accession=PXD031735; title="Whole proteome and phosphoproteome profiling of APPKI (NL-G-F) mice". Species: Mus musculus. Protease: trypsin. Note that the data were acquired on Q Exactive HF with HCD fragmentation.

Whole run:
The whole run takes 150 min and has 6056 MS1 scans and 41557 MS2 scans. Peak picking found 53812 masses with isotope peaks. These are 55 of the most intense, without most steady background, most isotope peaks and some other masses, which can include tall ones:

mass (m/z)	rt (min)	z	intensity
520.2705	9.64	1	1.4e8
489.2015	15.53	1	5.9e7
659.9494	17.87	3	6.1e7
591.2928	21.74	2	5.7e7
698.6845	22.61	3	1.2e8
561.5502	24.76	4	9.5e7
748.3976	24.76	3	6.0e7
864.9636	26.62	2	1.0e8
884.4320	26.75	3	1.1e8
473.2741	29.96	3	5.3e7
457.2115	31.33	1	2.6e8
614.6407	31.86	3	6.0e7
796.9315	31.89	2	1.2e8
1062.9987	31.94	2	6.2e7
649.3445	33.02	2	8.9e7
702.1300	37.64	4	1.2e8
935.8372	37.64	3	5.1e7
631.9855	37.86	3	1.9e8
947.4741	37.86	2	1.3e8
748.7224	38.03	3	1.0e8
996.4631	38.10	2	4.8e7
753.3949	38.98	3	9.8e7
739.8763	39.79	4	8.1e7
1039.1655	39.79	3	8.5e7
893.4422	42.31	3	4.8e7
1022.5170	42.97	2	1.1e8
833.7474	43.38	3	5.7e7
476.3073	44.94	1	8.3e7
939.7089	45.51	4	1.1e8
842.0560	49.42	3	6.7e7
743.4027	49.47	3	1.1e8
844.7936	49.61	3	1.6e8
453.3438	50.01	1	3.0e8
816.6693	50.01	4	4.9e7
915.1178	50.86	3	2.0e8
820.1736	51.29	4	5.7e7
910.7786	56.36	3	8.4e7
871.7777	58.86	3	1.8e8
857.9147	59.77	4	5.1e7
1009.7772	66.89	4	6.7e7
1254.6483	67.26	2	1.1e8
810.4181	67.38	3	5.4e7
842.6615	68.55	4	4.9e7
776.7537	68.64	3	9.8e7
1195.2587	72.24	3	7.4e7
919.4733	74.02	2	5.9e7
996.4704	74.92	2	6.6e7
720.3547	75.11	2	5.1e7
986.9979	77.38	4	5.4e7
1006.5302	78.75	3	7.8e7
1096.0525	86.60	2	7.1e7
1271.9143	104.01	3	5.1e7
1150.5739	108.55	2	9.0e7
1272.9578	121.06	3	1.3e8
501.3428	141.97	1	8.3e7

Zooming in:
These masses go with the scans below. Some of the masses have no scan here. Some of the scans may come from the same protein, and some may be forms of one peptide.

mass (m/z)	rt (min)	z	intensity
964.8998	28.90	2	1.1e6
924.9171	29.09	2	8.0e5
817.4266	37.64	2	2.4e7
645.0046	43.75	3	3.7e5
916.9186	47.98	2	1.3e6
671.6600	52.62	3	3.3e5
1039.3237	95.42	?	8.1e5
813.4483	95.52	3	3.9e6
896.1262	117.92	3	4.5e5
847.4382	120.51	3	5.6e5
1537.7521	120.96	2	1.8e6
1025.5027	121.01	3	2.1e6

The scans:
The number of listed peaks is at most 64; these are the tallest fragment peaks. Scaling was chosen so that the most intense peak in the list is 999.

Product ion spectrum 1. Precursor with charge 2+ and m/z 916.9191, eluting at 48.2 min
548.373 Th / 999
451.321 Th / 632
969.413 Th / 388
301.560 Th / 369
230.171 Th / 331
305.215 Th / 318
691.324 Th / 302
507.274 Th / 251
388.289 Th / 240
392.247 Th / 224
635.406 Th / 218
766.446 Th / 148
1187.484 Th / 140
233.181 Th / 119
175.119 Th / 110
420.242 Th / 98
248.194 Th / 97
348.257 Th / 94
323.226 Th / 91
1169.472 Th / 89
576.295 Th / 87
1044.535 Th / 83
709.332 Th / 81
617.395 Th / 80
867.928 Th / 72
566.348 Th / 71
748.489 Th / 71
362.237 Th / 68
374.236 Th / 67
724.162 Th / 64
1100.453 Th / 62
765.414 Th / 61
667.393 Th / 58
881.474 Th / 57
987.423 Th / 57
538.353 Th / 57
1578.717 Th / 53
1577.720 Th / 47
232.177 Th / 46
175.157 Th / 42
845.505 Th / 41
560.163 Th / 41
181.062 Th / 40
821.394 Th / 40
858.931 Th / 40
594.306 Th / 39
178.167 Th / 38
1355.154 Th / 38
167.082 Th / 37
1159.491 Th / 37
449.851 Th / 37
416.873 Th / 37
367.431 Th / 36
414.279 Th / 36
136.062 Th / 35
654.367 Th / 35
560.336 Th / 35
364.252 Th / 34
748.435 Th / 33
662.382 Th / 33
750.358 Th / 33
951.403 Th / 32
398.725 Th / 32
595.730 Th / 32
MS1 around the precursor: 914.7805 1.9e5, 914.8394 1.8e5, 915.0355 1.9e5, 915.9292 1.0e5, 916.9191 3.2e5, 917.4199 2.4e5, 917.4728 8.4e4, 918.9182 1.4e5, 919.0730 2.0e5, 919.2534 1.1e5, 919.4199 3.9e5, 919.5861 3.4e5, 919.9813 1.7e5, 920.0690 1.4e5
Best match: [TMTpro]-SDS[Phospho]DYDMSPK[TMTpro]
Confidence: 99%
Source protein: 3',5'-cyclic-AMP phosphodiesterase 4A (Pde4a, O89084)
Identified fragments: y1 = 451.32, y2 = 548.37, y3 = 635.41, y4 = 766.45, y5 = 881.47, y6 = 1044.54, b1 = 392.25, b2 = 507.27, y3-H2O = 617.40, y4-H2O = 748.44, b3-H3PO4 = 576.30, b4-H3PO4 = 691.32, b6-H3PO4 = 969.41, b7-H3PO4 = 1100.45, b8-H3PO4 = 1187.48, a1 = 364.25, precursor-H3PO4 2+ = 867.93, whole tag = 305.22

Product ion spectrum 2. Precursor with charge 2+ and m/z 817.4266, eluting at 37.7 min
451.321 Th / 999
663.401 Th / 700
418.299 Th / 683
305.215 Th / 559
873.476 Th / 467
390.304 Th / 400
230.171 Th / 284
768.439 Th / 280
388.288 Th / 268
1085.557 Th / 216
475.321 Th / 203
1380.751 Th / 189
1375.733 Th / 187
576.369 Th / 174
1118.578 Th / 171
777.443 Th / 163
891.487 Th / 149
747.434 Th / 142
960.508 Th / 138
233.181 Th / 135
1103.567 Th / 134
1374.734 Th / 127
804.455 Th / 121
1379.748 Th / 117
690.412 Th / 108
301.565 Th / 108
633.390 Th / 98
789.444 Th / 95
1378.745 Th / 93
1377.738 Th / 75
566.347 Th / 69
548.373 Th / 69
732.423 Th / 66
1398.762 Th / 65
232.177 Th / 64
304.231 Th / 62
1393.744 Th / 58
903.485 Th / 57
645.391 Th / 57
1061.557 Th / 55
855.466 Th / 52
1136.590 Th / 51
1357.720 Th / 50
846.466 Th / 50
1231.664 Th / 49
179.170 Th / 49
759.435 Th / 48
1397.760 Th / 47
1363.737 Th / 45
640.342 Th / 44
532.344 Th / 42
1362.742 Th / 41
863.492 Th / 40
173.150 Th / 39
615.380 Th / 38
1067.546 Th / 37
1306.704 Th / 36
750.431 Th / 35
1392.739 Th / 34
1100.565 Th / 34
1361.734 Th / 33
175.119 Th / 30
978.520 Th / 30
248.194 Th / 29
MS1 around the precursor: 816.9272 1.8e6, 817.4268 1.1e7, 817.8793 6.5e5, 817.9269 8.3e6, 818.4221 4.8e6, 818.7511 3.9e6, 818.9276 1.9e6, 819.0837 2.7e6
Best match: [TMTpro]-LGTGGGGS[Phospho]PDK[TMTpro]
Confidence: 99%
Source protein: E3 ubiquitin-protein ligase CHIP (Stub1, Q9WUD1)
Identified fragments: y1 = 451.32, y2 = 566.35, y3 = 663.40, b1 = 418.30, b2 = 475.32, b3 = 576.37, b4 = 633.39, b5 = 690.41, b6 = 747.43, b7 = 804.46, y3-H2O = 645.39, y4-H3PO4 = 732.42, y5-H3PO4 = 789.44, y6-H3PO4 = 846.47, y7-H3PO4 = 903.49, y8-H3PO4 = 960.51, y9-H3PO4 = 1061.56, y10-H3PO4 = 1118.58, b4-H2O = 615.38, b8-H3PO4 = 873.48, b10-H3PO4 = 1085.56, a1 = 390.30, a3 = 548.37, precursor-H3PO4 2+ = 768.44, whole tag = 305.22

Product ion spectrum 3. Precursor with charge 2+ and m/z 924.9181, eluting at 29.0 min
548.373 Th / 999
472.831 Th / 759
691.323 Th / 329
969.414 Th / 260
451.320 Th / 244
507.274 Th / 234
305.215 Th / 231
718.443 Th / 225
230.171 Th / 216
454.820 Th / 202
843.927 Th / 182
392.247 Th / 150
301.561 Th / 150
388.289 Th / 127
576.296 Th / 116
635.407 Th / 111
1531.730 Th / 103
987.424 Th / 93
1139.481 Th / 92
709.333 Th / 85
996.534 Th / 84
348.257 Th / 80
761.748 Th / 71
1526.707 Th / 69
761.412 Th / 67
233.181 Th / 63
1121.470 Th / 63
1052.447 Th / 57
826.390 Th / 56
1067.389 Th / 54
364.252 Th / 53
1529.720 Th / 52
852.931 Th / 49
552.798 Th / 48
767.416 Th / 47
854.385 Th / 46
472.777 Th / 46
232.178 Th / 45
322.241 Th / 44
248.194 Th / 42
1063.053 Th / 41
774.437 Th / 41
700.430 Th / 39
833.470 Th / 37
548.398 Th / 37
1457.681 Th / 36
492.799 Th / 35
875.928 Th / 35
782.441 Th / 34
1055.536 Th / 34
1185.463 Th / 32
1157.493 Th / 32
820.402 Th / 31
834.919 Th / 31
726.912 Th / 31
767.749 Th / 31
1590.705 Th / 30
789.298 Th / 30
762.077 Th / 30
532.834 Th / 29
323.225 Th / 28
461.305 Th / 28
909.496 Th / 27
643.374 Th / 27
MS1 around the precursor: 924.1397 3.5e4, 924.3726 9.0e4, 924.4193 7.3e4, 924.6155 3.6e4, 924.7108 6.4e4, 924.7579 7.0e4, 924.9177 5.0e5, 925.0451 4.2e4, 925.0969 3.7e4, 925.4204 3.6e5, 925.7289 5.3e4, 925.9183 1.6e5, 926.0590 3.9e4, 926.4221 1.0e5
Against scan 1, this peptide measures about 16.00 Da heavier. Recurring here: scan 1's b1, b2, y1, y2 and y3. Shifted by that mass: scan 1's y4 to 782.44.
Best match: [TMTpro]-SDS[Phospho]DYDM[Oxidation]SPK[TMTpro]
Confidence: 99%
Source protein: 3',5'-cyclic-AMP phosphodiesterase 4A (Pde4a, O89084)
Identified fragments: y1 = 451.32, y2 = 548.37, y3 = 635.41, y4 = 782.44, b1 = 392.25, b2 = 507.27, b4 = 789.30, b6 = 1067.39, y4-CH4SO = 718.44, y5-CH4SO = 833.47, y6-CH4SO = 996.53, b3-H3PO4 = 576.30, b4-H3PO4 = 691.32, b5-H3PO4 = 854.39, b6-H3PO4 = 969.41, a1 = 364.25, precursor-H3PO4 2+ = 875.93, whole tag = 305.22

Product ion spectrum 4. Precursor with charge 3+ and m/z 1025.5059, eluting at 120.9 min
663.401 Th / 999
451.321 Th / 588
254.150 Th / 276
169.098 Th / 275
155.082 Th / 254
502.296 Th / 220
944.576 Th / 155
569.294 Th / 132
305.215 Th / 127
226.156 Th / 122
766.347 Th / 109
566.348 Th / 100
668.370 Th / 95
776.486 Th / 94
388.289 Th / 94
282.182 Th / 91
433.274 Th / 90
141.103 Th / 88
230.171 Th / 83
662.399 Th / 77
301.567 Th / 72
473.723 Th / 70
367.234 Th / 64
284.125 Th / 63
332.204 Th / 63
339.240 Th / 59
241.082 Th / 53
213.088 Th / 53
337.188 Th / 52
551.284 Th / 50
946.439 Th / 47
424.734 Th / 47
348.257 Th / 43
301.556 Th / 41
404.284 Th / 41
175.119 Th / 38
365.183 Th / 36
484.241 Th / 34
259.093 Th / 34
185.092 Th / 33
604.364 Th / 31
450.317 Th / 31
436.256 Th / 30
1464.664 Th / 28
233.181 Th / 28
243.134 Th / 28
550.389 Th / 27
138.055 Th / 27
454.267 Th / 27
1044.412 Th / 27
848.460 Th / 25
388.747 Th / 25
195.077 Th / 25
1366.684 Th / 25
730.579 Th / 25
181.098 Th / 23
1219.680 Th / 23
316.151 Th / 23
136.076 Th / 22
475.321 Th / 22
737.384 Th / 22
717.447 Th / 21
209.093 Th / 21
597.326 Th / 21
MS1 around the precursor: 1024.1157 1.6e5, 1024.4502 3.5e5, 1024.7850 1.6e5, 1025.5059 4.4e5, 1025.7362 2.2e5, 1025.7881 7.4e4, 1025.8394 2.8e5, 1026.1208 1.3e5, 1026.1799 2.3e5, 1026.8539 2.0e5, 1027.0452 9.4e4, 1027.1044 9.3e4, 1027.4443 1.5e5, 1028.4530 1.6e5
Best match: [TMTpro]-QS[Phospho]PS[Phospho]PTLEEEPGVLSDPALPDK[TMTpro]
Confidence: 85%
Source protein: 3',5'-cyclic-AMP phosphodiesterase 4A (Pde4a, O89084)
Identified fragments: y1 = 451.32, y2 = 566.35, y3 = 663.40, y3 2+ = 332.20, y4 = 776.49, y4 2+ = 388.75, y6 = 944.58, b1 = 433.27, b2-H3PO4 = 502.30, b4-H3PO4 = 766.35, b6-H2O = 1044.41, b10-H3PO4 = 1464.66, internal-PA-CO = 141.10, internal-PG = 155.08, internal-PA = 169.10, internal-DP-CO = 185.09, internal-DP = 213.09, internal-EE-H2O = 241.08, internal-LE = 243.13, internal-PGV = 254.15, internal-EE = 259.09, internal-PAL = 282.18, internal-EPG = 284.13, internal-LSD = 316.15, internal-PGVL = 367.23, internal-PGVLS = 454.27, internal-PGVLSD = 569.29, whole tag = 305.22

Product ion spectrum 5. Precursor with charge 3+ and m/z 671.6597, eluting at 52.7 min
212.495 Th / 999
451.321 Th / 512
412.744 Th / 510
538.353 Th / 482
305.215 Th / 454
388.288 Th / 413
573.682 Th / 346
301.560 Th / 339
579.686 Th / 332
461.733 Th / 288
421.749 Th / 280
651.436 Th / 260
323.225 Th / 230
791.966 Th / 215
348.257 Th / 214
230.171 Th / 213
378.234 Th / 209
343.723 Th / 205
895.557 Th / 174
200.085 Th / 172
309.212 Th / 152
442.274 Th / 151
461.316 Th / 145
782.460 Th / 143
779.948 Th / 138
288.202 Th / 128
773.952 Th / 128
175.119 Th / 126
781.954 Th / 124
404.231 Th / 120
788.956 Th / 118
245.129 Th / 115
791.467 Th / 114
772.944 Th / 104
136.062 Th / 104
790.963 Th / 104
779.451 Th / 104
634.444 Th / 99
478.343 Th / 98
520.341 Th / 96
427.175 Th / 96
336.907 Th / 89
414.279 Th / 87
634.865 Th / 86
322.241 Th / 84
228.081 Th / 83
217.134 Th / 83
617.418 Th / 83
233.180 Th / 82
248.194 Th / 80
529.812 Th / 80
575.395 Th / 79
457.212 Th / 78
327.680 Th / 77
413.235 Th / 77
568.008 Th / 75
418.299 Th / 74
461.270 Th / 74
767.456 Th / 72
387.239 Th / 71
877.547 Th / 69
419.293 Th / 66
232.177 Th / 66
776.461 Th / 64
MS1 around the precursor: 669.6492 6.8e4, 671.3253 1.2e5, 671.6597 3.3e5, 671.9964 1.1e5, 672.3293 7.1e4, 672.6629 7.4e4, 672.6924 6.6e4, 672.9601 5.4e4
Best match: [TMTpro]-RRS[Phospho]S[Phospho]S[Phospho]PFLSK[TMTpro]
Confidence: 98%
Source protein: Cyclin-dependent kinase 12 (Cdk12, Q14AX6)
Identified fragments: y1 = 451.32, y2 = 538.35, y3 = 651.44, y5 = 895.56, b1 = 461.32, b2 = 617.42, b2 2+ = 309.21, y2-H2O = 520.34, y5-H2O = 877.55, b3-H3PO4 2+ = 343.72, whole tag = 305.22

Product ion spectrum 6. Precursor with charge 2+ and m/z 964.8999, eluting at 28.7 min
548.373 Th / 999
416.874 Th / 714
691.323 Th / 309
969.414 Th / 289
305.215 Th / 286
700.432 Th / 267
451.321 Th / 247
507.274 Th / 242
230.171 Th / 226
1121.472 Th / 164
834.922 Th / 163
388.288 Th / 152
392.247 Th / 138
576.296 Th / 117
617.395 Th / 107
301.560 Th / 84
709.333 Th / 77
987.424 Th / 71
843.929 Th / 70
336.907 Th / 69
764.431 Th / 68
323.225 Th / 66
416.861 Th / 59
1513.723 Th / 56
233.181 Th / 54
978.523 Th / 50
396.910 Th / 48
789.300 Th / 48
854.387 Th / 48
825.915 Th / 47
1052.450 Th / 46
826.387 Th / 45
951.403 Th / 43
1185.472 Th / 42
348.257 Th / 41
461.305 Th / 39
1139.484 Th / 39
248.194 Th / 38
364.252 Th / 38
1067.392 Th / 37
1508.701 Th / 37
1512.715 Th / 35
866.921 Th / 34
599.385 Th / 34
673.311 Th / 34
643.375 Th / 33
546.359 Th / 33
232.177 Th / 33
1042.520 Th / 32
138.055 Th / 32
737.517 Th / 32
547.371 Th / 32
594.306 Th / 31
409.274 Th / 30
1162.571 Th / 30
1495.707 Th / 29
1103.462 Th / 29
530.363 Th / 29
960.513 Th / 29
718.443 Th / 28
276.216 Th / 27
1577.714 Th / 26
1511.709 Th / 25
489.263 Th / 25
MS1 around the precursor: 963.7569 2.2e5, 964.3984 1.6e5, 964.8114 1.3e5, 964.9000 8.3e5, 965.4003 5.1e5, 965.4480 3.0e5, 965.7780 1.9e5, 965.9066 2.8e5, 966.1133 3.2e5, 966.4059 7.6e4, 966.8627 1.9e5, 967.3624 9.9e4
Against scan 3, this peptide measures about 79.96 Da heavier. The peaks in common include scan 3's b1, b2, b4, b6, y1 and y2.
Best match: [TMTpro]-SDS[Phospho]DYDM[Oxidation]S[Phospho]PK[TMTpro]
Confidence: 99%
Source protein: 3',5'-cyclic-AMP phosphodiesterase 4A (Pde4a, O89084)
Identified fragments: y1 = 451.32, y2 = 548.37, b1 = 392.25, b2 = 507.27, b4 = 789.30, b6 = 1067.39, y2-H2O = 530.36, y3-H3PO4 = 617.40, y4-H3PO4 = 764.43, y6-H3PO4 = 1042.52, b2-H2O = 489.26, b3-H3PO4 = 576.30, b4-H3PO4 = 691.32, b5-H3PO4 = 854.39, b6-H3PO4 = 969.41, a1 = 364.25, whole tag = 305.22

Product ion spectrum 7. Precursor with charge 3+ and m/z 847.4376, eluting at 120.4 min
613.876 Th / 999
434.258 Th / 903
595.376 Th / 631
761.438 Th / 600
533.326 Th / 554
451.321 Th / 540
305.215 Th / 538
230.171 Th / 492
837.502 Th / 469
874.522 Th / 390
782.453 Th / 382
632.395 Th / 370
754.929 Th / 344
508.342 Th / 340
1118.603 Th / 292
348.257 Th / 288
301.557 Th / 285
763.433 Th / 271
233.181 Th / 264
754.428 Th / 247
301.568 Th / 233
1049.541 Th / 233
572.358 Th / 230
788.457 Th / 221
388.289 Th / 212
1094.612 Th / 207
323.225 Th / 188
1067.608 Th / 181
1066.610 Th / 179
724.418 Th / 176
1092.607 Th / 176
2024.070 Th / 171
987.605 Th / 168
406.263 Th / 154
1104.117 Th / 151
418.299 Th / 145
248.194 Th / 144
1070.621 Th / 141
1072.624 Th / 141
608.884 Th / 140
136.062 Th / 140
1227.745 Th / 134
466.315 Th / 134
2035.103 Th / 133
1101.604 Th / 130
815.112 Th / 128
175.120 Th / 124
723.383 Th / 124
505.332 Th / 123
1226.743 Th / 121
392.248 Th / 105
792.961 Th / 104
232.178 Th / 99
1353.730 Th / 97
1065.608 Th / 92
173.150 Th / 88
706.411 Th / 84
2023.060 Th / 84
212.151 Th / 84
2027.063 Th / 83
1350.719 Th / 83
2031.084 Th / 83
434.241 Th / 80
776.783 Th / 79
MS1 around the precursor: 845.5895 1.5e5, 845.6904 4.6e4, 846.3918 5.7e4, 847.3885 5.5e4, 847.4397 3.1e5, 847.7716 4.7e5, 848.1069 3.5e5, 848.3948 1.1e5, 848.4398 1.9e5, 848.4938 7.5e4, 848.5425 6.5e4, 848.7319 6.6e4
Best match: [TMTpro]-EVVELLRT[Phospho]PS[Phospho]DLESGK[TMTpro]
Confidence: 99%
Source protein: Transmembrane protein 215 (Tmem215, A7E1Z1)
Identified fragments: y1 = 451.32, y2 = 508.34, y3 = 595.38, y4 = 724.42, y5 = 837.50, b1 = 434.26, b2 = 533.33, b3 = 632.40, b4 = 761.44, b5 = 874.52, b6 = 987.61, b7 2+ = 572.36, y4-H2O = 706.41, y8-H3PO4 = 1118.60, b8-H3PO4 = 1226.74, b8-H3PO4 2+ = 613.88, a1 = 406.26, a2 = 505.33, whole tag = 305.22, b8-H3PO4 isotope = 1227.75

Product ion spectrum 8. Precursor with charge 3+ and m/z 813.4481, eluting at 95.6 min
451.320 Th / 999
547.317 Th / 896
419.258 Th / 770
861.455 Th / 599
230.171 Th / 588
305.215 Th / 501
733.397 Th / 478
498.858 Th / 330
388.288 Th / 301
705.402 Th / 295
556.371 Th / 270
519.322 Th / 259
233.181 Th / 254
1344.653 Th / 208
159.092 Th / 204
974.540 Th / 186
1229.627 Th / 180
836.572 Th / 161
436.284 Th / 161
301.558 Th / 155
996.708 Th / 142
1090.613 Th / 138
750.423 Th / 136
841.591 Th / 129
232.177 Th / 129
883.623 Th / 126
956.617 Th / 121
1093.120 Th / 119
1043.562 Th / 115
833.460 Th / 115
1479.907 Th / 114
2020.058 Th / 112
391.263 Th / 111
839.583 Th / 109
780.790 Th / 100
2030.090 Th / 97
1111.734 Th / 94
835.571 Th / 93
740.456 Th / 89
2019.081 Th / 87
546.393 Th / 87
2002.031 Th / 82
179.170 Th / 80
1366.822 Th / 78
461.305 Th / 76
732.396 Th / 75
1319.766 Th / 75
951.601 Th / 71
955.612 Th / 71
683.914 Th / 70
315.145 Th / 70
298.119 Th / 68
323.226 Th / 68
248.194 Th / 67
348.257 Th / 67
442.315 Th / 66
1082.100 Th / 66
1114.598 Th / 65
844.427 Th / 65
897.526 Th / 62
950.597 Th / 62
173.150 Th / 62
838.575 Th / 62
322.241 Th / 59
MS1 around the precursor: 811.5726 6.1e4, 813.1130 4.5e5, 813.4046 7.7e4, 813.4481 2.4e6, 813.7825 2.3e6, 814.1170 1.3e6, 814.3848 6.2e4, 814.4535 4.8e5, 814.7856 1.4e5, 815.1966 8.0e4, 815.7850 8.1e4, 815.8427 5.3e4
Best match: [TMTpro]-NQWQLS[Phospho]ADDLK[TMTpro]K[TMTpro]
Confidence: 99%
Source protein: 2',3'-cyclic-nucleotide 3'-phosphodiesterase (Cnp, P16330)
Identified fragments: y1 = 451.32, y2 = 883.62, y2 2+ = 442.32, y3 = 996.71, y3 2+ = 498.86, y4 = 1111.73, y4 2+ = 556.37, b1 = 419.26, b2 = 547.32, b3 = 733.40, b4 = 861.46, b5 = 974.54, y7-H3PO4 = 1366.82, y7-H3PO4 2+ = 683.91, y8-H3PO4 = 1479.91, y8-H3PO4 2+ = 740.46, y10-H3PO4 2+ = 897.53, b4-NH3 = 844.43, b6-H3PO4 = 1043.56, b7-H3PO4 = 1114.60, b8-H3PO4 = 1229.63, b9-H3PO4 = 1344.65, a1 = 391.26, a2 = 519.32, a3 = 705.40, a4 = 833.46, precursor-H3PO4 3+ = 780.79, internal-QW = 315.15, internal-LK[TMTpro] = 546.39, immonium W = 159.09, whole tag = 305.22

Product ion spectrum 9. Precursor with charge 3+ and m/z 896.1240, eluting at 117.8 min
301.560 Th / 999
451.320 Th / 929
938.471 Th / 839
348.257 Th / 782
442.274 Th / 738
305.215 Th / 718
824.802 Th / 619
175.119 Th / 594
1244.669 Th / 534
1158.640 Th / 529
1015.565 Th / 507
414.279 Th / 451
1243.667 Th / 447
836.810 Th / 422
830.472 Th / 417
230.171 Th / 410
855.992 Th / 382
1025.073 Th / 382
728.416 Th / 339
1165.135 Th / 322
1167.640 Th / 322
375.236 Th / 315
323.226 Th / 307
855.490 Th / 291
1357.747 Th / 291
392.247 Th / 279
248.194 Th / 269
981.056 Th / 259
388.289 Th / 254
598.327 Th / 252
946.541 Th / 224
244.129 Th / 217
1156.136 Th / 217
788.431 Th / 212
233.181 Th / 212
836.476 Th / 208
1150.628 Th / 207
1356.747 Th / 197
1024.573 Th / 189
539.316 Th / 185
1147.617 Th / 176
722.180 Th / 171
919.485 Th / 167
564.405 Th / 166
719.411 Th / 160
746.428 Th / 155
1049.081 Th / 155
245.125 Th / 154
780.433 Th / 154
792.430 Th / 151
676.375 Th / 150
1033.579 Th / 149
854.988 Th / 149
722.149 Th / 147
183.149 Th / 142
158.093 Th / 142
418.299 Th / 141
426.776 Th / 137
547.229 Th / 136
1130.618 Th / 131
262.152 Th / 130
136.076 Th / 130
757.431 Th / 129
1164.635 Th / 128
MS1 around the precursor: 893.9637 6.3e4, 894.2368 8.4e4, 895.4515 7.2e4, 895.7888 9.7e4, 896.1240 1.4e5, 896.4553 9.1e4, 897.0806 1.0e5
Best match: [TMTpro]-HSS[Phospho]IS[Phospho]PVRLPLNSSLGAELSR selected as M+2
Confidence: 65%
Not ruled out: [TMTpro]-HS[Phospho]SIS[Phospho]PVRLPLNSSLGAELSR selected as M+2 (confidence 30%)
Too few site-determining ions to place the modification firmly.
Source protein: Cyclin-dependent kinase 12 (Cdk12, Q14AX6)
Identified fragments (top candidate): y1 = 175.12, y2 = 262.15, y3 = 375.24, y9 = 919.49, y12 = 1243.67, y13 = 1356.75, y16 2+ = 854.99, b1 = 442.27, y1-NH3 = 158.09, y2-NH3 = 245.13, y4-NH3 2+ = 244.13, b3-H3PO4 = 598.33, a1 = 414.28, whole tag = 305.22, y16 2+ isotope = 855.49, y16 2+ 2nd isotope = 855.99, y12 isotope = 1244.67, y13 isotope = 1357.75

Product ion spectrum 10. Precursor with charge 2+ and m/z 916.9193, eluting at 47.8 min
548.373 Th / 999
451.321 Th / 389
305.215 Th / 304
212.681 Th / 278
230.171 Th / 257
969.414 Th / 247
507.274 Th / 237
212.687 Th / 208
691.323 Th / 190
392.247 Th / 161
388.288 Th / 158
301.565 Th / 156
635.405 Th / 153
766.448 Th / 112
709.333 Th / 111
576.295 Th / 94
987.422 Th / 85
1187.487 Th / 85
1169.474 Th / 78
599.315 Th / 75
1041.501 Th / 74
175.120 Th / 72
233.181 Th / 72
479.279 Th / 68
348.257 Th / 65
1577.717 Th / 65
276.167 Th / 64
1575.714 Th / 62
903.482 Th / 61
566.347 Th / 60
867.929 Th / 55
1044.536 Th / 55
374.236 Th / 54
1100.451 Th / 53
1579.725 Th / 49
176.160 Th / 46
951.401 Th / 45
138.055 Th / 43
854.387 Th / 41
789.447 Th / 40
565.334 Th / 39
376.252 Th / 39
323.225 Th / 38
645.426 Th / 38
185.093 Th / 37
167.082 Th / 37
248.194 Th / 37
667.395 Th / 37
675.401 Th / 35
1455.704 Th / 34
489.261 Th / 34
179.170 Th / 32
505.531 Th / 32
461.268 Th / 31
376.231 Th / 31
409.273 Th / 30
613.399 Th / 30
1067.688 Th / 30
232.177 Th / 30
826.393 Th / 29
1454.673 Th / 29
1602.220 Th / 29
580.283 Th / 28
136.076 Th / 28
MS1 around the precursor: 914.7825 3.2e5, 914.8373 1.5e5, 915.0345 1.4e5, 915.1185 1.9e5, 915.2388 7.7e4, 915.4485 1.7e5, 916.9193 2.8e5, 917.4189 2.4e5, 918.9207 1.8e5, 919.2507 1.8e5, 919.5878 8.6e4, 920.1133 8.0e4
The same precursor as scan 1 and at about the same time. Recurring here: that scan's b1, b2, y1, y2, y3, y4 and y6.
Best match: [TMTpro]-SDS[Phospho]DYDMSPK[TMTpro]
Confidence: 99%
Source protein: 3',5'-cyclic-AMP phosphodiesterase 4A (Pde4a, O89084)
Identified fragments: y1 = 451.32, y2 = 548.37, y3 = 635.41, y4 = 766.45, y6 = 1044.54, y7 2+ = 580.28, b1 = 392.25, b2 = 507.27, b2-H2O = 489.26, b3-H3PO4 = 576.30, b4-H3PO4 = 691.32, b5-H3PO4 = 854.39, b6-H3PO4 = 969.41, b7-H3PO4 = 1100.45, b8-H3PO4 = 1187.49, a2 = 479.28, precursor-H3PO4 2+ = 867.93, internal-SP-H2O = 167.08, internal-SP = 185.09, immonium Y = 136.08, whole tag = 305.22

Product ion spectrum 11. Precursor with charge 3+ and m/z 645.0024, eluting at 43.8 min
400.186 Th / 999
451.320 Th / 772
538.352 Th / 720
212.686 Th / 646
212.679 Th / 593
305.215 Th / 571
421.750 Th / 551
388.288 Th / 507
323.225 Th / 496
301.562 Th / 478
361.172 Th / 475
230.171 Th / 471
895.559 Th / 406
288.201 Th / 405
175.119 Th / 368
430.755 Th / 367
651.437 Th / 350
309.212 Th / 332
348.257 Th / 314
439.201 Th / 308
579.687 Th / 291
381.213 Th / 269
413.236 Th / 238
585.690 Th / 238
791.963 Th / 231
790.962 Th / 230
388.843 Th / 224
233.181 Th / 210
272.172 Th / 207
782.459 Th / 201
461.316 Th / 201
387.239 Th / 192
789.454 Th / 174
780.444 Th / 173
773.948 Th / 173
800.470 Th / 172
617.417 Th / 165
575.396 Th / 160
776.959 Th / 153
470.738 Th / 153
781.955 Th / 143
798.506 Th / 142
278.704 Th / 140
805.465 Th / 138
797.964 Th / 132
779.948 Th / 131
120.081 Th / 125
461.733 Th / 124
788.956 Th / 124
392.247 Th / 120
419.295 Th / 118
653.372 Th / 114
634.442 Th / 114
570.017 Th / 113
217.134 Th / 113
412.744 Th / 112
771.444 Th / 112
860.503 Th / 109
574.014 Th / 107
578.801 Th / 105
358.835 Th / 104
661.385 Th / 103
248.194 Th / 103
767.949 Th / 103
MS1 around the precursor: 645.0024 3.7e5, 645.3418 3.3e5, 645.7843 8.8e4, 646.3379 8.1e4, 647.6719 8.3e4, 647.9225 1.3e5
Against scan 5, this peptide measures about 79.97 Da lighter. Recurring here: that scan's b1, b2, b2 2+, y1, y2, y3 and y5.
Best match: [TMTpro]-RRSS[Phospho]S[Phospho]PFLSK[TMTpro]
Confidence: 70%
Not ruled out: [TMTpro]-RRS[Phospho]SS[Phospho]PFLSK[TMTpro] (confidence 25%)
Too few site-determining ions to place the modification firmly.
Source protein: Cyclin-dependent kinase 12 (Cdk12, Q14AX6)
Identified fragments (top candidate): y1 = 451.32, y2 = 538.35, y3 = 651.44, y4 = 798.51, y5 = 895.56, b1 = 461.32, b2 = 617.42, b2 2+ = 309.21, b4-H3PO4 2+ = 387.24, b5-H3PO4 2+ = 470.74, immonium F = 120.08, whole tag = 305.22

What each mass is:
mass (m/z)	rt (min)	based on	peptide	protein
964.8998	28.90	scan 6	[TMTpro]-SDS[Phospho]DYDM[Oxidation]S[Phospho]PK[TMTpro]	Pde4a
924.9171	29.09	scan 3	[TMTpro]-SDS[Phospho]DYDM[Oxidation]SPK[TMTpro]	Pde4a
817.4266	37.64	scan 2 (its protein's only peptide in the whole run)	[TMTpro]-LGTGGGGS[Phospho]PDK[TMTpro]	Stub1 (rests on one peptide)
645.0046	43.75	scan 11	[TMTpro]-RRSS[Phospho]S[Phospho]PFLSK[TMTpro] (site uncertain)	Cdk12
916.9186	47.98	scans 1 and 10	[TMTpro]-SDS[Phospho]DYDMSPK[TMTpro]	Pde4a
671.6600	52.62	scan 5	[TMTpro]-RRS[Phospho]S[Phospho]S[Phospho]PFLSK[TMTpro]	Cdk12
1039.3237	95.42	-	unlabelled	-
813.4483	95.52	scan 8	[TMTpro]-NQWQLS[Phospho]ADDLK[TMTpro]K[TMTpro]	Cnp
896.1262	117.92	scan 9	[TMTpro]-HSS[Phospho]IS[Phospho]PVRLPLNSSLGAELSR selected as M+2 (site uncertain)	Cdk12
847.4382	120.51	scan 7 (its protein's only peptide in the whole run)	[TMTpro]-EVVELLRT[Phospho]PS[Phospho]DLESGK[TMTpro]	Tmem215 (rests on one peptide)
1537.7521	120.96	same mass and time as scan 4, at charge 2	[TMTpro]-QS[Phospho]PS[Phospho]PTLEEEPGVLSDPALPDK[TMTpro]	Pde4a
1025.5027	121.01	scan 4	[TMTpro]-QS[Phospho]PS[Phospho]PTLEEEPGVLSDPALPDK[TMTpro]	Pde4a

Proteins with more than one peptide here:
- Scans 1, 3, 4, 6 and 10: 2 peptides of 3',5'-cyclic-AMP phosphodiesterase 4A (Pde4a, O89084). These scans cover residues 145-154 and 671-692 of its 844 residues.
- Scans 5, 9 and 11: 2 peptides of Cyclin-dependent kinase 12 (Cdk12, Q14AX6). These scans cover residues 329-338 and 380-400 of its 1484 residues.